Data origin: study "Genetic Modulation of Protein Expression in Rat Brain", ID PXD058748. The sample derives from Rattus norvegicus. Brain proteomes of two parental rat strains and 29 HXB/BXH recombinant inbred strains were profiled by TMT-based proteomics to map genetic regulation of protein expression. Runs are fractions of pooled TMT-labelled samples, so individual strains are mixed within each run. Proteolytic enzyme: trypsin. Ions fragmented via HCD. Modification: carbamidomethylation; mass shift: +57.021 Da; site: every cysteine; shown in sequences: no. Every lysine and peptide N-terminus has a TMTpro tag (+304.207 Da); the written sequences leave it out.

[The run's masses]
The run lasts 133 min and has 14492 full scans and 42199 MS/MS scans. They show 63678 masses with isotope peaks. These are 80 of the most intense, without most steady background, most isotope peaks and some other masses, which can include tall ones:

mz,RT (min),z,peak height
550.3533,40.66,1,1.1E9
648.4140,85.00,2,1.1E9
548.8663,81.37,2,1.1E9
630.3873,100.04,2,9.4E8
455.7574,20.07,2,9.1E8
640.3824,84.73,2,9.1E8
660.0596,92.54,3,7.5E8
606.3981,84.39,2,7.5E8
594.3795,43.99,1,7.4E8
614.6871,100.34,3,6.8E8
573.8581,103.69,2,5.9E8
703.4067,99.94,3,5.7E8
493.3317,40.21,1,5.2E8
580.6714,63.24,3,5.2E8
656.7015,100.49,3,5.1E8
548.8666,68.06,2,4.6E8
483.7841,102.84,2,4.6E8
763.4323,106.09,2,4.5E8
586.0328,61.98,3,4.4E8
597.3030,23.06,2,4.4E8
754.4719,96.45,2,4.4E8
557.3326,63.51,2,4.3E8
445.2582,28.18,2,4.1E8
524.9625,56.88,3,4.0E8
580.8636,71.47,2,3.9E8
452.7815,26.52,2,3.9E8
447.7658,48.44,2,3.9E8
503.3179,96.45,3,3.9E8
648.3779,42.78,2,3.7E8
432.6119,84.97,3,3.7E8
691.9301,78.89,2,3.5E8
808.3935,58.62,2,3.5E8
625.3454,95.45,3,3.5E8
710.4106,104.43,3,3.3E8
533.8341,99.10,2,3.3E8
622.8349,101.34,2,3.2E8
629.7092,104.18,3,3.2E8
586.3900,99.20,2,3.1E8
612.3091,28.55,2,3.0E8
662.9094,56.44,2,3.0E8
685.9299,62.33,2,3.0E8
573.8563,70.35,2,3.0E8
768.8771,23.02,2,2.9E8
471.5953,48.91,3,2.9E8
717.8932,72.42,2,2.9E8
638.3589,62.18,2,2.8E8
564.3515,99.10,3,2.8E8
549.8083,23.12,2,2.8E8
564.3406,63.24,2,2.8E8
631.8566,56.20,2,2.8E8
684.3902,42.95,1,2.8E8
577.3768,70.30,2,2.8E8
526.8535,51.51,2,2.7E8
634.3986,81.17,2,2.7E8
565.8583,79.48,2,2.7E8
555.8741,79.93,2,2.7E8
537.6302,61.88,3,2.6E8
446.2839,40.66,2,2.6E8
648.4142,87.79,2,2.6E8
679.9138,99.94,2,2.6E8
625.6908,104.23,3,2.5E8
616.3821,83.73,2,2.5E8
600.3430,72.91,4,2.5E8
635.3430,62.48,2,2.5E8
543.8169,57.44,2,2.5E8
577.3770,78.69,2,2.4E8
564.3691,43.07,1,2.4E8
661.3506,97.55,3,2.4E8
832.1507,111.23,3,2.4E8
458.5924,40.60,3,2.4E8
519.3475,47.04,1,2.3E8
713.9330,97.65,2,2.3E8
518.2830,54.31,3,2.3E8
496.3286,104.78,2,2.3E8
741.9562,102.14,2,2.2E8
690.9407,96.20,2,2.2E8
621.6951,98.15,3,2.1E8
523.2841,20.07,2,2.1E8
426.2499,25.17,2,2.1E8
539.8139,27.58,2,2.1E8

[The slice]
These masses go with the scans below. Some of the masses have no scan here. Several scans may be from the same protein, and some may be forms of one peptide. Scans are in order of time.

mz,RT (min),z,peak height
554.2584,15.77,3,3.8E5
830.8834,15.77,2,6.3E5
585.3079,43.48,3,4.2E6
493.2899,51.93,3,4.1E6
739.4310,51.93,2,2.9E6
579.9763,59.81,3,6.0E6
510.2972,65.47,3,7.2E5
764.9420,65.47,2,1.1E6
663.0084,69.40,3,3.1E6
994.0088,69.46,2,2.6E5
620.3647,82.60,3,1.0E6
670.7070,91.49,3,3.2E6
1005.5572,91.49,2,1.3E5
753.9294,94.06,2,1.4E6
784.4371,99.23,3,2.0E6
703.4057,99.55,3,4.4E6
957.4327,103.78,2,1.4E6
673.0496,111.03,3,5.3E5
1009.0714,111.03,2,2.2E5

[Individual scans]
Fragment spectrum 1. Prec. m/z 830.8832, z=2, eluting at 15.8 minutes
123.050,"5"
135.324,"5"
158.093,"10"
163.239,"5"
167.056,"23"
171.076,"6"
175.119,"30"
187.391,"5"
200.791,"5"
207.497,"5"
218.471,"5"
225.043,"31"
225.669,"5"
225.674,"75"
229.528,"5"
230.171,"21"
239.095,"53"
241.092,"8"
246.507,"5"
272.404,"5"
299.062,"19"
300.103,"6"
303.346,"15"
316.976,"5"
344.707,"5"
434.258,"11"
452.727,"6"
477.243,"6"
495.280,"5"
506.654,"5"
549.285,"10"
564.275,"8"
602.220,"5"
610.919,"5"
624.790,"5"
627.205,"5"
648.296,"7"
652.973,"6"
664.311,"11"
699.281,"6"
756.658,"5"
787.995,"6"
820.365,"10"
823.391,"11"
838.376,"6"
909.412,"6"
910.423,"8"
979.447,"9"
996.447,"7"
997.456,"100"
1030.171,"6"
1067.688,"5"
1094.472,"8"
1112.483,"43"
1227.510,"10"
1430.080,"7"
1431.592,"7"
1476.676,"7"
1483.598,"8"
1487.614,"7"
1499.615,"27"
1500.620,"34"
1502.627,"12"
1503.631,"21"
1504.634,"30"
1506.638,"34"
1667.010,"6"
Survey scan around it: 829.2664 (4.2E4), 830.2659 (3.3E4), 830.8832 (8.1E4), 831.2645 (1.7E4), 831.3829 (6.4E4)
Top hit: EDDSSASTSQSSR [99%]
From: Eukaryotic translation initiation factor 4B (Eif4b, Q5RKG9)
Labelled peaks:
- y10, 997.456
- y11, 1112.483
- y1, 175.119
- b1, 434.258
- y8, 823.391
- b3, 664.311
- y1-NH3, 158.093
- y12, 1227.510
- b5-H2O, 820.365
- b2, 549.285
- y10-H2O, 979.447
- y11-H2O, 1094.472
- y9, 910.423
- y5, 564.275
- b7, 996.447
- y6-NH3, 648.296
- b6, 909.412
- b5, 838.376
- y4, 477.243

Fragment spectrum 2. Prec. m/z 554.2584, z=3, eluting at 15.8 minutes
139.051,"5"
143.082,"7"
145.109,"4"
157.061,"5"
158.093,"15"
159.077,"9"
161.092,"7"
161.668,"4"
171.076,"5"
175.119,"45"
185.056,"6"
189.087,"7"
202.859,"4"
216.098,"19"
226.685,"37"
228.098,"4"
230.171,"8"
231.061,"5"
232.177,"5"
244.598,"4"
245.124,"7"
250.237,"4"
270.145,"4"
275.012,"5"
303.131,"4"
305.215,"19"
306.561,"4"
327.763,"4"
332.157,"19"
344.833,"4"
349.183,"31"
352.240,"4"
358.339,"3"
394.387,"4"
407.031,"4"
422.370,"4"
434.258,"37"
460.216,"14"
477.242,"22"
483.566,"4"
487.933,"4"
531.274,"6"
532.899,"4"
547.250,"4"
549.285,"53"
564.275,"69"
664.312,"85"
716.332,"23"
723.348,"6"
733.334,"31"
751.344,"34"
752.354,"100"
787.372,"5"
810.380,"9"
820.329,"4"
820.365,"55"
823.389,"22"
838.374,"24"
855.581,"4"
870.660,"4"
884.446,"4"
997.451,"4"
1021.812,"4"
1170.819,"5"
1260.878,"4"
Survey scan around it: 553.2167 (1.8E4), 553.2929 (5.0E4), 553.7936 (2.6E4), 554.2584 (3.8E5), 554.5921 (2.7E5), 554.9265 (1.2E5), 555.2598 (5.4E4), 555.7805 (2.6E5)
The same neutral mass as scan 1, in a different charge state and at about the same time. Recurring here: that scan's b2, b3, b5, y1, y4, y5, y8 and y10.
Top hit: EDDSSASTSQSSR [99%]
From: Eukaryotic translation initiation factor 4B (Eif4b, Q5RKG9)
Labelled peaks:
- y7, 752.354
- b3, 664.312
- y5, 564.275
- b5-H2O, 820.365
- b2, 549.285
- y1, 175.119
- b1, 434.258
- b4, 751.344
- b4-H2O, 733.334
- y3, 349.183
- b5, 838.374
- y4, 477.242
- y8, 823.389
- y3-NH3, 332.157
- whole tag, 305.215
- int SQ, 216.098
- y1-NH3, 158.093
- y4-NH3, 460.216
- int SA, 159.077
- a5, 810.380
- int ST, 189.087
- int ST-CO, 161.092
- y2-NH3, 245.124
- a4, 723.348
- b2-H2O, 531.274
- int ST-H2O, 171.076
- int DD, 231.061
- y10, 997.451
- int SQS, 303.131
- y5-NH3, 547.250

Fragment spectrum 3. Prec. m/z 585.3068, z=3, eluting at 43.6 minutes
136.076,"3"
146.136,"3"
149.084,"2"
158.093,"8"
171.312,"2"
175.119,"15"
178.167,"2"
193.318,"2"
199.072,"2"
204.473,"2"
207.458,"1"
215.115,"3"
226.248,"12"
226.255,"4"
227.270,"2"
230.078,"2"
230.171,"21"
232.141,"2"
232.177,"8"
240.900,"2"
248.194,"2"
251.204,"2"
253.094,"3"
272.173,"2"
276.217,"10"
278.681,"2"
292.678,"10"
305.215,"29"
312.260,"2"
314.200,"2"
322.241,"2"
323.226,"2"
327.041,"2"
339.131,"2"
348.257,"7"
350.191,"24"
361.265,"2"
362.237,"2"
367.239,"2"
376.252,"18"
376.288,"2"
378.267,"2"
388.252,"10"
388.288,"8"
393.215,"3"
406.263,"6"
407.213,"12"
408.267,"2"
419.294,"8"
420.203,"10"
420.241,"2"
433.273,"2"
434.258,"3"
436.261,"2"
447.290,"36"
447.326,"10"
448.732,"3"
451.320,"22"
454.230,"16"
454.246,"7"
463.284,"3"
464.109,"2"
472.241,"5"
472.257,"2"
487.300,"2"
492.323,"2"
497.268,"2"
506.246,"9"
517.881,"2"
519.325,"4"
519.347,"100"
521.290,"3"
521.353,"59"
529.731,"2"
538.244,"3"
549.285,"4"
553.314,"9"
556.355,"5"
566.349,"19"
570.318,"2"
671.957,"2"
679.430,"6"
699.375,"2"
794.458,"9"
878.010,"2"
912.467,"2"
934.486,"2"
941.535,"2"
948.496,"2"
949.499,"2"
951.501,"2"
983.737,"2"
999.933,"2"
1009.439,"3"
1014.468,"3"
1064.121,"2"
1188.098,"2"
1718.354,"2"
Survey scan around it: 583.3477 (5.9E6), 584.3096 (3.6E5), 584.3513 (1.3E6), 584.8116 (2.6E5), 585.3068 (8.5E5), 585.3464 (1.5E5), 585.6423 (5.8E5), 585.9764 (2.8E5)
Top hit: AAHDNM[Oxidation]DIDK [99%]
From: Charged multivesicular body protein 4B (Chmp4b, A0A8I5ZP83)
Labelled peaks:
- b2, 447.290
- whole tag, 305.215
- b4^2, 350.191
- y1, 451.320
- y2, 566.349
- b1, 376.252
- b5^2, 407.213
- b3^2, 292.678
- y4, 794.458
- a2, 419.294
- a1, 348.257
- y3, 679.430
- a3, 556.355
- b7^2, 538.244
- b4, 699.375
- b7-NH3^2, 529.731

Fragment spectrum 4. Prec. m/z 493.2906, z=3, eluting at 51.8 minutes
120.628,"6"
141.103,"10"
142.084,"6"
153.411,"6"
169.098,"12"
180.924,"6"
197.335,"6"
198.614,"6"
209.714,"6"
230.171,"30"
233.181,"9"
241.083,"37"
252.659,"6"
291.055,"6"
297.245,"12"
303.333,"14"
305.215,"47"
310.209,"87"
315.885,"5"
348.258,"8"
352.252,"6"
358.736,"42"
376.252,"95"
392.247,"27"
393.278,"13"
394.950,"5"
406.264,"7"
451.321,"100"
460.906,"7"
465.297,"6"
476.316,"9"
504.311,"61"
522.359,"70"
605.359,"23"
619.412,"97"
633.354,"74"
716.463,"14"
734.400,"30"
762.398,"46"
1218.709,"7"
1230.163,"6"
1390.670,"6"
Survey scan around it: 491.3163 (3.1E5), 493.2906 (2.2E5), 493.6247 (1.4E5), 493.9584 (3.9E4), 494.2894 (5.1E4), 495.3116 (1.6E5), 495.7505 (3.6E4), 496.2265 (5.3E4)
Top hit: AQEEPPAK [99%]
From: Apoptotic chromatin condensation inducer in the nucleus (Acin1, E9PST5)
Labelled peaks:
- y1, 451.321
- y3, 619.412
- b1, 376.252
- y3^2, 310.209
- b3, 633.354
- y2, 522.359
- b2, 504.311
- whole tag, 305.215
- b4, 762.398
- y4^2, 358.736
- a4, 734.400
- a3, 605.359
- y4, 716.463
- int PA, 169.098
- int PA-CO, 141.103
- a2, 476.316
- a1, 348.258

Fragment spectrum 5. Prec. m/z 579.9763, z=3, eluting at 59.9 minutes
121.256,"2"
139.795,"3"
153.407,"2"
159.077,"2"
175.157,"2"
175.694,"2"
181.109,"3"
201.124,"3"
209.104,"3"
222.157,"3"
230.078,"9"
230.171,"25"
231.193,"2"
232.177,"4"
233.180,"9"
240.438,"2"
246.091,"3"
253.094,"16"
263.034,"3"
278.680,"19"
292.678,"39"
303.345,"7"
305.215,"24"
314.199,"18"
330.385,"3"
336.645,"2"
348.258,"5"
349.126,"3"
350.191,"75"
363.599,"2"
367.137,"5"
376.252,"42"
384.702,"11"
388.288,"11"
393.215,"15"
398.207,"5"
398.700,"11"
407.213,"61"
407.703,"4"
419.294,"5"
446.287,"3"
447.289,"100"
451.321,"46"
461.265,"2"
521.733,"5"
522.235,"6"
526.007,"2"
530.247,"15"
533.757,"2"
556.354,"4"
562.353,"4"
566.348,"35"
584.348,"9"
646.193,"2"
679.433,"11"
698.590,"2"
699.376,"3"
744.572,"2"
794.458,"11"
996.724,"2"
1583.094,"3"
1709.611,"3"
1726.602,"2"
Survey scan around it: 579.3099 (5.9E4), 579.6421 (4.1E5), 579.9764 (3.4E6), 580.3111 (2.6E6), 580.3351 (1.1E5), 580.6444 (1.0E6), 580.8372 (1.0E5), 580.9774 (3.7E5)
Against scan 3, the neutral mass is about 15.99 Da lighter. The peaks in common include scan 3's b3^2, b4, b4^2, b5^2, y1, y2, y3 and y4. Shifted by that mass, divided by the ion's charge: scan 3's b7^2 to 530.247.
Top hit: AAHDNMDIDK [99%]
From: Charged multivesicular body protein 4B (Chmp4b, A0A8I5ZP83)
Labelled peaks:
- b2, 447.289
- b4^2, 350.191
- b5^2, 407.213
- y1, 451.321
- b1, 376.252
- b3^2, 292.678
- y2, 566.348
- whole tag, 305.215
- int HD, 253.094
- b7^2, 530.247
- y4, 794.458
- y3, 679.433
- b5-NH3^2, 398.700
- b3, 584.348
- int DN, 230.078
- b7-NH3^2 13C, 522.235
- a1, 348.258
- b7-NH3^2, 521.733
- b5-H2O^2, 398.207
- int HDN, 367.137
- a2, 419.294
- a3, 556.354
- int AH, 209.104
- int NM, 246.091
- b4, 699.376
- int AH-CO, 181.109

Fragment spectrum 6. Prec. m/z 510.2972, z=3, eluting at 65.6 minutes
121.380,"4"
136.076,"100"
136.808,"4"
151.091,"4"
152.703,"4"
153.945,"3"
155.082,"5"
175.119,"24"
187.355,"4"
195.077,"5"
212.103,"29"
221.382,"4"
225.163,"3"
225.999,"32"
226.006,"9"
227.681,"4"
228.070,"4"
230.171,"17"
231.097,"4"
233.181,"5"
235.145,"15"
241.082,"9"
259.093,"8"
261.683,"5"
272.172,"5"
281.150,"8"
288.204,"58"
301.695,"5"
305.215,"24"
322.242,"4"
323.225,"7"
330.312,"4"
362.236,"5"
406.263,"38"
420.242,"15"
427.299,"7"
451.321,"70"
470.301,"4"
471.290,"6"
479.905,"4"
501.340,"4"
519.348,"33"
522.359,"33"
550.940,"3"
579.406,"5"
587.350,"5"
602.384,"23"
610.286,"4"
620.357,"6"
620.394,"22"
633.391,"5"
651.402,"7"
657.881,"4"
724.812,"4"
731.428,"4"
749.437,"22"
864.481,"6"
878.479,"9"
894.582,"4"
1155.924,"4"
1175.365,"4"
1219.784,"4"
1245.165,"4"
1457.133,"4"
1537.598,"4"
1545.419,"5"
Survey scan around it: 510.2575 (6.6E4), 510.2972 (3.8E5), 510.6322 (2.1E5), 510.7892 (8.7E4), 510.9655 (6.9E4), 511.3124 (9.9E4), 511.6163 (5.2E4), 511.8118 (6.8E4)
Top hit: TLTEEEAK [99%]
From: FRY microtubule binding protein (Fry, A0A096MKB4)
Labelled peaks:
- y1, 451.321
- b1, 406.263
- y2, 522.359
- b2, 519.348
- whole tag, 305.215
- b3-H2O, 602.384
- b4, 749.437
- b3, 620.394
- b5, 878.479
- y3, 651.402
- y2^2, 261.683
- y3-H2O, 633.391
- b4-H2O, 731.428
- b2-H2O, 501.340

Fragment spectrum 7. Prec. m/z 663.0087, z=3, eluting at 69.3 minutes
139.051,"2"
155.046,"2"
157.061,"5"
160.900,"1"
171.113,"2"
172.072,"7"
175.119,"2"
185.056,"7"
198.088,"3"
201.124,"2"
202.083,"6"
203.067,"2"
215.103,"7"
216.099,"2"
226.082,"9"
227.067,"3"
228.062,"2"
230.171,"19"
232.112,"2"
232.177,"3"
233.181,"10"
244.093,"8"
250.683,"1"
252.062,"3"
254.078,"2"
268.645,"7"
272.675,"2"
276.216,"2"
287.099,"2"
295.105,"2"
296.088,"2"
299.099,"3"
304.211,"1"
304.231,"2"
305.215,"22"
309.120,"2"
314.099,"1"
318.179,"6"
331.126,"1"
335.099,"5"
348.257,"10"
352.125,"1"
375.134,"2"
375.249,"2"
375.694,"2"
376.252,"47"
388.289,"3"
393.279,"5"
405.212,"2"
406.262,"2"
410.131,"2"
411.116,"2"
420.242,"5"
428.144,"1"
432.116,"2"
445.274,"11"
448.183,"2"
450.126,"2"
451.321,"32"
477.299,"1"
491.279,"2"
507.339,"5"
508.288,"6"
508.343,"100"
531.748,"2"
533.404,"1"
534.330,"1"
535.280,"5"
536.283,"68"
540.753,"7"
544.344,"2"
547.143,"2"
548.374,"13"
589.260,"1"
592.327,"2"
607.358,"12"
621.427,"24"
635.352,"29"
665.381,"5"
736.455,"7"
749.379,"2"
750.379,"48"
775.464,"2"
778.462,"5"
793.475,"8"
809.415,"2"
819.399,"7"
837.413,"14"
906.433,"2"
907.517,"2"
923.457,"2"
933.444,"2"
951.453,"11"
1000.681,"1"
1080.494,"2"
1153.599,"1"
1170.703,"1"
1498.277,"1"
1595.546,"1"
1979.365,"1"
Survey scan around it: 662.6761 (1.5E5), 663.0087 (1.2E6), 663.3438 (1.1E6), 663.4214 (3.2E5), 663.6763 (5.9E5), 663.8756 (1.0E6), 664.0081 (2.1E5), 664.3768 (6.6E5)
Top hit: ACVDSNENGDLGK [99%]
From: Tripeptidyl-peptidase 2 (Tpp2, Q64560)
Labelled peaks:
- y2, 508.343
- b2, 536.283
- b4, 750.379
- b1, 376.252
- y1, 451.321
- b3, 635.352
- y3, 621.427
- whole tag, 305.215
- b5, 837.413
- a3, 607.358
- b6, 951.453
- a1, 348.257
- int NE-H2O, 226.082
- int NE, 244.093
- y5, 793.475
- int NG, 172.072
- b5-H2O, 819.399
- int VD, 215.103
- int DS-H2O, 185.056
- y4, 736.455
- a2, 508.288
- int SN, 202.083
- int CVD, 375.134
- int DS, 203.067
- y6, 907.517
- a5, 809.415
- y5-H2O, 775.464
- int NGD, 287.099
- int NE-CO, 216.099
- b7, 1080.494
- b6-H2O, 933.444
- a6, 923.457
- int LG, 171.113
- int SNE, 331.126

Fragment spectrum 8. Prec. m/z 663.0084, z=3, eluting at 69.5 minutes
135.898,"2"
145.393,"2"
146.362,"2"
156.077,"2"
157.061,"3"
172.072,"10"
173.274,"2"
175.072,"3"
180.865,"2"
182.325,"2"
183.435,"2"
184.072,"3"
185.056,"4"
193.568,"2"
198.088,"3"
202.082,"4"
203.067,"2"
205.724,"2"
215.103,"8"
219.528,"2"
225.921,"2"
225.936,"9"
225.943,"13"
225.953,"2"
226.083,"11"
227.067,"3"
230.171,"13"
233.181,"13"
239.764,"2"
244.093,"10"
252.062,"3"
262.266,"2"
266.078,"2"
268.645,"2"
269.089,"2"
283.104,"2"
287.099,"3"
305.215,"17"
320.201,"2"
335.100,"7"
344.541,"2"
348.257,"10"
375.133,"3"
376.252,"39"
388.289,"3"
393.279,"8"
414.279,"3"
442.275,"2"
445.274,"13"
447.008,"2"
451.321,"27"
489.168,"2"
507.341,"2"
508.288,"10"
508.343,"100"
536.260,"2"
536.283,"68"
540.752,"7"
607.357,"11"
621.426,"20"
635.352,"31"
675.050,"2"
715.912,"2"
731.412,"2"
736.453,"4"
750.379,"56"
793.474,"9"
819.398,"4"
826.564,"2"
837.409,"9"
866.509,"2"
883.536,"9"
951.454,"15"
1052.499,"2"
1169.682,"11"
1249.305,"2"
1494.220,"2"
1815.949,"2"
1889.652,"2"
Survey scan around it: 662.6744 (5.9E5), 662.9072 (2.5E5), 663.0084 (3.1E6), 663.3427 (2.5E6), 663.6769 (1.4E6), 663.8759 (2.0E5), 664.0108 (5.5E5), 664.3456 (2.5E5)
The same precursor as scan 7 and at about the same time. The peaks in common include scan 7's b4, b5, b6, y1, y2, y3, y4 and y5.
Top hit: ACVDSNENGDLGK [99%]
From: Tripeptidyl-peptidase 2 (Tpp2, Q64560)
Labelled peaks:
- y2, 508.343
- b2, 536.283
- b4, 750.379
- b1, 376.252
- b3, 635.352
- y1, 451.321
- y3, 621.426
- whole tag, 305.215
- b6, 951.454
- int NE-H2O, 226.083
- a3, 607.357
- a2, 508.288
- a1, 348.257
- int NE, 244.093
- int NG, 172.072
- b5, 837.409
- y5, 793.474
- int VD, 215.103
- int SN, 202.082
- y4, 736.453
- int DS-H2O, 185.056
- b5-H2O, 819.398
- int DS-CO, 175.072
- int SN-H2O, 184.072
- int CVD, 375.133
- int NGD, 287.099
- int DS, 203.067

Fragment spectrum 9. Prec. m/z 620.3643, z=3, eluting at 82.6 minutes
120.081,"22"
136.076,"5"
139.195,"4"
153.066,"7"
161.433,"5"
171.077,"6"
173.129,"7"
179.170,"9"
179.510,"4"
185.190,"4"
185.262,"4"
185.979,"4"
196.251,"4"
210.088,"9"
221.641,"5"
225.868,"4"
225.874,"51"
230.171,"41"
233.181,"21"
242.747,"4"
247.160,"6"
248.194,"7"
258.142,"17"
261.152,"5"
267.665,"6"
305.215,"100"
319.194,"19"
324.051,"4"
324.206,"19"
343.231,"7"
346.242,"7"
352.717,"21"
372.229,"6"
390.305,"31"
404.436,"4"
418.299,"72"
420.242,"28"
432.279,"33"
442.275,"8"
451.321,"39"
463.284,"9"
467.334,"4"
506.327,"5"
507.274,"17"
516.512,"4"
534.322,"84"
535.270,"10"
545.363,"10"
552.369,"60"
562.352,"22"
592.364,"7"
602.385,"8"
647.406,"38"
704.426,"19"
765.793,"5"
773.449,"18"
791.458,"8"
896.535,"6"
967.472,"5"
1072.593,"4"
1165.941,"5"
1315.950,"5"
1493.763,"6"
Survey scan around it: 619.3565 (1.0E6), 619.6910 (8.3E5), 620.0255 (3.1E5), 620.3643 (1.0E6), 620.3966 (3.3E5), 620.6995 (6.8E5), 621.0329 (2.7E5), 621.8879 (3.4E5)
Top hit: GTALGSTASGSITK [99%]
From: Nuclear receptor co-repressor 2 (Ncor2, A0A0G2JU91)
Labelled peaks:
- whole tag, 305.215
- b3, 534.322
- y2, 552.369
- y1, 451.321
- b4, 647.406
- b5, 704.426
- b6-H2O, 773.449
- b2, 463.284
- b6, 791.458
- y6, 896.535
- a3, 506.327

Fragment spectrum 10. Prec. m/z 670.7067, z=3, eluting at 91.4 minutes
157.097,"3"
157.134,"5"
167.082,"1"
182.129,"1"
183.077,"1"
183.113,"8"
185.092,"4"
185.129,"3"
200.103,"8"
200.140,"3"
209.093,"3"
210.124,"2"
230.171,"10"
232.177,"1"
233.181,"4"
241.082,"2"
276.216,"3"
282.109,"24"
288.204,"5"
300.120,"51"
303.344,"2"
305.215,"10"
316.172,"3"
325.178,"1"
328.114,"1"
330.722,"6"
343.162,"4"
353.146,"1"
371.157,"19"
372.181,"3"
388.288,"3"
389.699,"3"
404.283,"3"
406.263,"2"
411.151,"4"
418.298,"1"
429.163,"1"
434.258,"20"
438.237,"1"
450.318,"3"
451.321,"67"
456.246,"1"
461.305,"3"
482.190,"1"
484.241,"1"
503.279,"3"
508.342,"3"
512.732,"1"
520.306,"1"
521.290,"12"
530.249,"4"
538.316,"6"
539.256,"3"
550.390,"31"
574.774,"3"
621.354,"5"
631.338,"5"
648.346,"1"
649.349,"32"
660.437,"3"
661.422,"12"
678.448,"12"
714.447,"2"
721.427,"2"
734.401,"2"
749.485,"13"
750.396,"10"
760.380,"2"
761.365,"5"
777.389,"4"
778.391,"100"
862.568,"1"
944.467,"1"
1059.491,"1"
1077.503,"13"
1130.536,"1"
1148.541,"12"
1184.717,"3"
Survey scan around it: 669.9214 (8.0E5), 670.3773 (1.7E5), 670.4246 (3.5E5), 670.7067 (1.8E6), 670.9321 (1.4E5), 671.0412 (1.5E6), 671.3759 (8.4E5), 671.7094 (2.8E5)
Top hit: ESQEPSDALAQVK [99%]
From: ARFGEF family member 3 (Arfgef3, D3ZF86)
Labelled peaks:
- b4, 778.391
- y1, 451.321
- int PSD, 300.120
- b3, 649.349
- y2, 550.390
- int PSD-H2O, 282.109
- b1, 434.258
- int PSDA, 371.157
- y4, 749.485
- b7, 1077.503
- b8, 1148.541
- b2, 521.290
- y3, 678.448
- y3-NH3, 661.422
- a4, 750.396
- whole tag, 305.215
- int AQ, 200.103
- a3, 621.354
- b4-NH3, 761.365
- b3-H2O, 631.338
- int AL-CO, 157.134
- int PS, 185.092
- b2-H2O, 503.279
- int AL, 185.129
- y3-H2O, 660.437
- int PS-CO, 157.097
- a1, 406.263
- b4-H2O, 760.380
- b7-H2O, 1059.491
- int EPSD, 429.163
- int PS-H2O, 167.082
- y5, 862.568
- b8-H2O, 1130.536
- int PSDAL, 484.241
- b6-H2O, 944.467

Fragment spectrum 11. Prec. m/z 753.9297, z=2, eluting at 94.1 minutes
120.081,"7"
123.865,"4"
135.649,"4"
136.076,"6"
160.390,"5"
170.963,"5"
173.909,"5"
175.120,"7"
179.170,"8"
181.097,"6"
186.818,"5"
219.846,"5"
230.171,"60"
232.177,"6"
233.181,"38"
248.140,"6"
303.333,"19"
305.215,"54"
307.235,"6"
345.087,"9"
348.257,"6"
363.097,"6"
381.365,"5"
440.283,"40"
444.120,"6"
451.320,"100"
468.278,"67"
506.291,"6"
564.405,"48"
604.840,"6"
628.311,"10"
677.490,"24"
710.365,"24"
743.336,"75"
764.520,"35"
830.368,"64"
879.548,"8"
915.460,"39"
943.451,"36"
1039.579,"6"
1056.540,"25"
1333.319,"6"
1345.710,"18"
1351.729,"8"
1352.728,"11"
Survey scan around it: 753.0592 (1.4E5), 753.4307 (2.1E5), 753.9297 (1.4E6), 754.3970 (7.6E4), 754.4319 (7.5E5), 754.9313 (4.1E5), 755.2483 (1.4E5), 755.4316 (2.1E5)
Top hit: YCDSLLK [99%]
From: Cullin-1 (Cul1, A0A8I5Y0H0)
Labelled peaks:
- y1, 451.320
- b3, 743.336
- b1, 468.278
- b4, 830.368
- whole tag, 305.215
- y2, 564.405
- a5, 915.460
- b5, 943.451
- y4, 764.520
- b6, 1056.540
- y3, 677.490
- b2, 628.311
- int CDS-H2O, 345.087
- y5, 879.548
- imm Y, 136.076
- y6, 1039.579
- int CDS, 363.097

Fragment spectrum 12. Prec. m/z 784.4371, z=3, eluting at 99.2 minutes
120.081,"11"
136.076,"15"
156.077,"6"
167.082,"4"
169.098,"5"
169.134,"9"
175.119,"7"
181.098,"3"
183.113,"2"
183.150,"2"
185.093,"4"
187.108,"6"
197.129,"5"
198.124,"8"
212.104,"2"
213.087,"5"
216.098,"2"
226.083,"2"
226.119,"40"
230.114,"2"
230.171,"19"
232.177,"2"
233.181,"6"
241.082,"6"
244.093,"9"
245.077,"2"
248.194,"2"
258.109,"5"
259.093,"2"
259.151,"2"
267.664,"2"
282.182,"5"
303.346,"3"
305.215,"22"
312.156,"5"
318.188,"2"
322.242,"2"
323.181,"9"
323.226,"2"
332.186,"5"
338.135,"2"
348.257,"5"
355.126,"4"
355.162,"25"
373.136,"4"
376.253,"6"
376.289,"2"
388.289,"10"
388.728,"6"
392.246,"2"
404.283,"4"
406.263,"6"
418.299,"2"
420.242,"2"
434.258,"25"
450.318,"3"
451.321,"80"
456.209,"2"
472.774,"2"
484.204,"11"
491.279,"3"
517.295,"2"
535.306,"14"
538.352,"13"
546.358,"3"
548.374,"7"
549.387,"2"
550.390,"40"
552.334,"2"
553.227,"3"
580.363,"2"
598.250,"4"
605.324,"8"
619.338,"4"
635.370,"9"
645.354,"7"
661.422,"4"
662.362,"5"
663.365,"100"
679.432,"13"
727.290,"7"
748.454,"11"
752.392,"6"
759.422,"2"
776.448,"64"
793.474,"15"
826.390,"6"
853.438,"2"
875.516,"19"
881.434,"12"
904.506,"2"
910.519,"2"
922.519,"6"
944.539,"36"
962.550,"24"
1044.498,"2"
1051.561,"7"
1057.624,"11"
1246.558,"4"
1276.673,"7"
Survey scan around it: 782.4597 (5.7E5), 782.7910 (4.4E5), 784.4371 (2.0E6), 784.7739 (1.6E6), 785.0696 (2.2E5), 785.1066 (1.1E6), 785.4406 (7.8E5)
Top hit: ETQIVSLPQEENEVK [99%]
From: Apoptotic chromatin condensation inducer in the nucleus (Acin1, E9PST5)
Labelled peaks:
- b3, 663.365
- y1, 451.321
- b4, 776.448
- int PQ, 226.119
- y2, 550.390
- b6-H2O, 944.539
- b1, 434.258
- int PQE, 355.162
- b6, 962.550
- whole tag, 305.215
- b5, 875.516
- y4, 793.474
- b2, 535.306
- y3, 679.432
- a4, 748.454
- b7-H2O, 1057.624
- int PQEE, 484.204
- a3, 635.370
- int EN, 244.093
- int PQ-CO, 198.124
- y8, 1276.673
- int PQEENE, 727.290
- b3-H2O, 645.354
- y6, 1051.561
- int VS, 187.108
- y4-NH3^2, 388.728
- y5, 922.519
- int EE-H2O, 241.082
- a1, 406.263
- int QE, 258.109
- int VS-H2O, 169.098
- int EEN, 373.136
- int EEN-H2O, 355.126
- int PQEEN, 598.250
- y3-H2O, 661.422
- int EN-CO, 216.098
- int TQ-H2O, 212.104
- int EN-H2O, 226.083
- int TQ, 230.114
- y5-H2O, 904.506
- b2-H2O, 517.295
- int EE, 259.093
- b4-NH3, 759.422

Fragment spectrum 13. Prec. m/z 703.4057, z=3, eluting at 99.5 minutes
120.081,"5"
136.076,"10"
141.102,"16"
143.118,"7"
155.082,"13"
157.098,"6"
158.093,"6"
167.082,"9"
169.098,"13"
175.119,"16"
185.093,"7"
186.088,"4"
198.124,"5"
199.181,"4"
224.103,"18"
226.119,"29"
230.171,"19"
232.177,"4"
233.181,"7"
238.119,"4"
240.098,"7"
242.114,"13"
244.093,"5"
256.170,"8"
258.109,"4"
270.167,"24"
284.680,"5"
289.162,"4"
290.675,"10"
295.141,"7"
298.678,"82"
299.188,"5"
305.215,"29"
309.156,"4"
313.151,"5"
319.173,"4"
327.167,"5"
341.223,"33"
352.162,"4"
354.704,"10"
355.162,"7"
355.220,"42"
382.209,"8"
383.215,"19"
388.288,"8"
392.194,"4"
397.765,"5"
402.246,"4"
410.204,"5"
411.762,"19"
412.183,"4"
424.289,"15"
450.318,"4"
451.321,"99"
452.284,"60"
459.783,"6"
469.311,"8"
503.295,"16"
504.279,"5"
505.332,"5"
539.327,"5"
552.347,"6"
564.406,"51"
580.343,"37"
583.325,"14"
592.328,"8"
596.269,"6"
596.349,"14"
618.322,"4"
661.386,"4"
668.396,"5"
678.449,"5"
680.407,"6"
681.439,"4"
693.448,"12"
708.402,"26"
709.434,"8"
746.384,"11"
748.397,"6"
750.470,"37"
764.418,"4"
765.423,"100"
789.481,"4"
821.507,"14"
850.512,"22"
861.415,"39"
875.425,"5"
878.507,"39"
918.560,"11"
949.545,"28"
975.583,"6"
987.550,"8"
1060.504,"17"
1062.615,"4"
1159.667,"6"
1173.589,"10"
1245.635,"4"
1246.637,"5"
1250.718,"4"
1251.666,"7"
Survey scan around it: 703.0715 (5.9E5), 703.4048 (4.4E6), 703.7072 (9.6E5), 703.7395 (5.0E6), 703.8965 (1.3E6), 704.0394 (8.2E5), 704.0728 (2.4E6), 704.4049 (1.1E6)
Top hit: FQQGIAPSGPAGELK [99%]
From: Nucleobindin-2 (Nucb2, Q9JI85)
Labelled peaks:
- b4, 765.423
- y1, 451.321
- b1, 452.284
- y2, 564.406
- b5, 878.507
- b2, 580.343
- y4, 750.470
- int GPA, 226.119
- whole tag, 305.215
- b6, 949.545
- b3, 708.402
- a5, 850.512
- int PSG-H2O, 224.103
- int AP-CO, 141.102
- a1, 424.289
- y5, 821.507
- int GP, 155.082
- int AP, 169.098
- int PSG, 242.114
- y3, 693.448
- y6, 918.560
- int PS-H2O, 167.082
- int PAGE, 355.162
- int PS, 185.093
- int AGE-H2O, 240.098
- y6^2, 459.783
- b4-NH3, 748.397
- y7, 975.583
- int QG-CO, 158.093
- a3, 680.407
- a2, 552.347
- int PS-CO, 157.098
- y9, 1159.667
- int PSGPA, 410.204
- imm F, 120.081
- int APSG, 313.151
- int QG, 186.088
- y8, 1062.615
- int AGE, 258.109

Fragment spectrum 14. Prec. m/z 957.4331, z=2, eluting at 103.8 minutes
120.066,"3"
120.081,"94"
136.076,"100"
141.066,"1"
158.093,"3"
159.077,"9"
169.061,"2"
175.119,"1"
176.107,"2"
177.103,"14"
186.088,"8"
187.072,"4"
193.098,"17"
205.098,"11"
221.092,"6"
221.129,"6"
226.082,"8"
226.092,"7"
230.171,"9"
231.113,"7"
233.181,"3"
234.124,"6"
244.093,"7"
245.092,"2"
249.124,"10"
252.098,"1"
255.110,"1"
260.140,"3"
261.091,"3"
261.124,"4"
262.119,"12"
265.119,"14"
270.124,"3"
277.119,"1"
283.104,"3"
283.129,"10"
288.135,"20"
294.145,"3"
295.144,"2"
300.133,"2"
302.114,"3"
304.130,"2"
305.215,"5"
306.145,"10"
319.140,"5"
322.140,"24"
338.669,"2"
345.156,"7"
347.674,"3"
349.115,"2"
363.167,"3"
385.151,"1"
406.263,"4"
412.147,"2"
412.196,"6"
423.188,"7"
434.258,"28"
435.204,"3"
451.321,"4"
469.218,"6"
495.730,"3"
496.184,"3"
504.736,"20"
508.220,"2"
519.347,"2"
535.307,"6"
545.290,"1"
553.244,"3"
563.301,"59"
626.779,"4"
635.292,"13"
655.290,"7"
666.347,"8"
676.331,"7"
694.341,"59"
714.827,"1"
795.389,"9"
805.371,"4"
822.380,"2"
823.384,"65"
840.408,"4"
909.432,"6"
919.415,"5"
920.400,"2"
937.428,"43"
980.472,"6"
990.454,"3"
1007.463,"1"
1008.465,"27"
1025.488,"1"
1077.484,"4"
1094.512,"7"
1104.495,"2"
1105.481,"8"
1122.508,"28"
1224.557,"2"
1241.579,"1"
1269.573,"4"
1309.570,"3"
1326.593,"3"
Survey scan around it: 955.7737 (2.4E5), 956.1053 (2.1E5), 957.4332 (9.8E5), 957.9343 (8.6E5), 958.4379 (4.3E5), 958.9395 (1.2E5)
Top hit: EEMENANFGFTGYT [99%]
From: NADH dehydrogenase [ubiquinone] 1 alpha subcomplex subunit 13 (rCG_38845, A6KAA4)
Labelled peaks:
- imm Y, 136.076
- imm F, 120.081
- b4, 823.384
- b3, 694.341
- b2, 563.301
- b5, 937.428
- b1, 434.258
- b7, 1122.508
- b6, 1008.465
- y3-H2O, 322.140
- int GFT-H2O, 288.135
- int GY-CO, 193.098
- y2-H2O, 265.119
- int FG-CO, 177.103
- int NF, 262.119
- int FG, 205.098
- int FT, 249.124
- int GFT, 306.145
- y2, 283.129
- int TG, 159.077
- a4, 795.389
- a3, 666.347
- int NA, 186.088
- b7-NH3, 1105.481
- int EN-H2O, 226.082
- int FT-H2O, 231.113
- int EN, 244.093
- a7, 1094.512
- y4-H2O, 423.188
- b3-H2O, 676.331
- a2, 535.307
- int NF-CO, 234.124
- int GY, 221.092
- a6, 980.472
- int FT-CO, 221.129
- a5, 909.432
- int NFG, 319.140
- b5-H2O, 919.415
- whole tag, 305.215
- a1, 406.263
- b8, 1269.573
- b4-H2O, 805.371
- b9, 1326.593
- int NA-CO, 158.093
- int EM, 261.091
- b6-H2O, 990.454
- b9-NH3, 1309.570
- y1, 120.066
- int GFTG, 363.167
- b5-NH3, 920.400
- b7-H2O, 1104.495
- int NAN, 300.133
- b2-H2O, 545.290
- a8, 1241.579
- int TG-H2O, 141.066

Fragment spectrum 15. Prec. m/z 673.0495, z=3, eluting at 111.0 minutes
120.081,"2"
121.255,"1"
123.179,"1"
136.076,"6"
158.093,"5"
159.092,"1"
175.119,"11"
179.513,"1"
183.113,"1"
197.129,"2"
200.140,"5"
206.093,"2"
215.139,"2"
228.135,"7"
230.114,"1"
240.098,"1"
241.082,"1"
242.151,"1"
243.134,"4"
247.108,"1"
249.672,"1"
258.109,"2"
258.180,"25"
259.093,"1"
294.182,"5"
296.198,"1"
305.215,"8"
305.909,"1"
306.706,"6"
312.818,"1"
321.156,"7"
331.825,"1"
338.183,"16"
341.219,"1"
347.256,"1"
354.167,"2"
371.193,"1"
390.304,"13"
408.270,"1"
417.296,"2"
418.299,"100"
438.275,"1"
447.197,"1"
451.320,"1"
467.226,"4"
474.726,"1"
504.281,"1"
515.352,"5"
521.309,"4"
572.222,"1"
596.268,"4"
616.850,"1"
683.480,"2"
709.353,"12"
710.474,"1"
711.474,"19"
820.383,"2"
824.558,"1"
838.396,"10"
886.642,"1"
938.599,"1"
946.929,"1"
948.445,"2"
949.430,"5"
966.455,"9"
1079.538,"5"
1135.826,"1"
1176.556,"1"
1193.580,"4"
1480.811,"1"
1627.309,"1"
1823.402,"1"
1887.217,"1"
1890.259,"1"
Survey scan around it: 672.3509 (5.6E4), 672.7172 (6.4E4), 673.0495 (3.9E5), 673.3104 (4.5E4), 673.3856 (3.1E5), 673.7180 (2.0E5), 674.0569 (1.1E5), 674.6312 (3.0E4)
Top hit: LPPVLNLQELEEYR [99%]
From: Syndetin (Vps50, F1LSG8)
Labelled peaks:
- b1, 418.299
- b4, 711.474
- y2, 338.183
- a1, 390.304
- y5, 709.353
- y1, 175.119
- y6, 838.396
- y7, 966.455
- whole tag, 305.215
- y2-NH3, 321.156
- int LN, 228.135
- imm Y, 136.076
- b2, 515.352
- y1-NH3, 158.093
- y8, 1079.538
- y7-NH3, 949.430
- int LN-CO, 200.140
- int PPV, 294.182
- y9, 1193.580
- int PPVLN, 521.309
- int EL, 243.134
- y3, 467.226
- y4, 596.268
- int QE, 258.109
- int EL-CO, 215.139
- a4, 683.480
- y7-H2O, 948.445
- y6-H2O, 820.383
- int PV, 197.129
- int LQE, 371.193
- int LQ, 242.151
- y7-H2O^2, 474.726
- int EE-H2O, 241.082
- b5, 824.558
- y9-NH3, 1176.556
- int EE, 259.093
- b6, 938.599
- int QE-CO, 230.114
- int LNL, 341.219
- int QE-H2O, 240.098

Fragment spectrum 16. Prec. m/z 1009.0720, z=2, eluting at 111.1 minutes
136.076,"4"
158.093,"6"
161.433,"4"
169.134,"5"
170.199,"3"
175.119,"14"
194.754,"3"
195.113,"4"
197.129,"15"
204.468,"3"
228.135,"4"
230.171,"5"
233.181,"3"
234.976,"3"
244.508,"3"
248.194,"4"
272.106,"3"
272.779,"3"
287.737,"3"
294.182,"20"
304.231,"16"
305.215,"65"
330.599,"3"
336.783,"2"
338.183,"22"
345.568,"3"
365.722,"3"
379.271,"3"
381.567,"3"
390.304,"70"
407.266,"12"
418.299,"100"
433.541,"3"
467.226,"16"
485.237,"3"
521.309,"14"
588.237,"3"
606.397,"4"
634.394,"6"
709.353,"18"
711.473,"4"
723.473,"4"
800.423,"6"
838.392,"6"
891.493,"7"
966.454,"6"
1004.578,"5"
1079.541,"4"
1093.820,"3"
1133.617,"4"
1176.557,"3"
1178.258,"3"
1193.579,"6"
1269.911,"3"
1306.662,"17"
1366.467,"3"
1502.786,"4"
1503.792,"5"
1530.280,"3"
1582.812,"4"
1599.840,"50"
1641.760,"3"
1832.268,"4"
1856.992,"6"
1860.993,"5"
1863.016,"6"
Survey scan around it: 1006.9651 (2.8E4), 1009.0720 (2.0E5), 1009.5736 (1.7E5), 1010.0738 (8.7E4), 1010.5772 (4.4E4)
Same neutral mass as scan 15, in a different charge state and at about the same time. Recurring here: that scan's y1, y2, y3, y5, y6, y7, y8 and y9.
Top hit: LPPVLNLQELEEYR [99%]
From: Syndetin (Vps50, F1LSG8)
Labelled peaks:
- b1, 418.299
- a1, 390.304
- whole tag, 305.215
- y13, 1599.840
- y2, 338.183
- int PPV, 294.182
- y5, 709.353
- y10, 1306.662
- y3, 467.226
- int PV, 197.129
- int PPVLN, 521.309
- y1, 175.119
- int PPVL, 407.266
- y7, 966.454
- y13^2, 800.423
- y1-NH3, 158.093
- int PPVLNL, 634.394
- y9, 1193.579
- y6, 838.392
- int PV-CO, 169.134
- y12 13C, 1503.792
- y13-NH3, 1582.812
- b4, 711.473
- imm Y, 136.076
- y12, 1502.786
- int PP, 195.113
- int LN, 228.135
- y8, 1079.541
- y9-NH3, 1176.557
- int NLQE, 485.237

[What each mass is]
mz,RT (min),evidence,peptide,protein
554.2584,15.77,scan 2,EDDSSASTSQSSR,Eif4b
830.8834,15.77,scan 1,EDDSSASTSQSSR,Eif4b
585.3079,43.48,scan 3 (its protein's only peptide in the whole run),AAHDNM[Oxidation]DIDK,Chmp4b (rests on one peptide)
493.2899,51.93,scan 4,AQEEPPAK,Acin1
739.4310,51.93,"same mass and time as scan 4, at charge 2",AQEEPPAK,Acin1
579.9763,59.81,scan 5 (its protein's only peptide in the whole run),AAHDNMDIDK,Chmp4b (rests on one peptide)
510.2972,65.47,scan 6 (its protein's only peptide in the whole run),TLTEEEAK,Fry (rests on one peptide)
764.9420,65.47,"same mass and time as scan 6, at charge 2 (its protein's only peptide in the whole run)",TLTEEEAK,Fry (rests on one peptide)
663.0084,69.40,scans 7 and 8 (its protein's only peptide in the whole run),ACVDSNENGDLGK,Tpp2 (rests on one peptide)
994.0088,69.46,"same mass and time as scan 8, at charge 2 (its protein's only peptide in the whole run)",ACVDSNENGDLGK,Tpp2 (rests on one peptide)
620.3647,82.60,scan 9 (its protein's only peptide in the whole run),GTALGSTASGSITK,Ncor2 (rests on one peptide)
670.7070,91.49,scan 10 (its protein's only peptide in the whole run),ESQEPSDALAQVK,Arfgef3 (rests on one peptide)
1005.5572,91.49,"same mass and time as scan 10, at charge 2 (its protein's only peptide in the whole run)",ESQEPSDALAQVK,Arfgef3 (rests on one peptide)
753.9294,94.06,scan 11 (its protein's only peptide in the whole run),YCDSLLK,Cul1 (rests on one peptide)
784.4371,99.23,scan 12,ETQIVSLPQEENEVK,Acin1
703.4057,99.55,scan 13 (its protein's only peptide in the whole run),FQQGIAPSGPAGELK,Nucb2 (rests on one peptide)
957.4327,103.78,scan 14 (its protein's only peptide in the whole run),EEMENANFGFTGYT,NADH dehydrogenase [ubiquinone] 1 alpha subcomplex subunit 13 (A6KAA4) (rests on one peptide)
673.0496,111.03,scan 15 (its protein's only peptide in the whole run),LPPVLNLQELEEYR,Vps50 (rests on one peptide)
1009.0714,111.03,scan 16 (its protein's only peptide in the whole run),LPPVLNLQELEEYR,Vps50 (rests on one peptide)

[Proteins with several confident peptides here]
- Scans 4 and 12: 2 peptides of Apoptotic chromatin condensation inducer in the nucleus (Acin1, E9PST5). These scans cover residues 362-376 and 1202-1209 of its 1339 residues.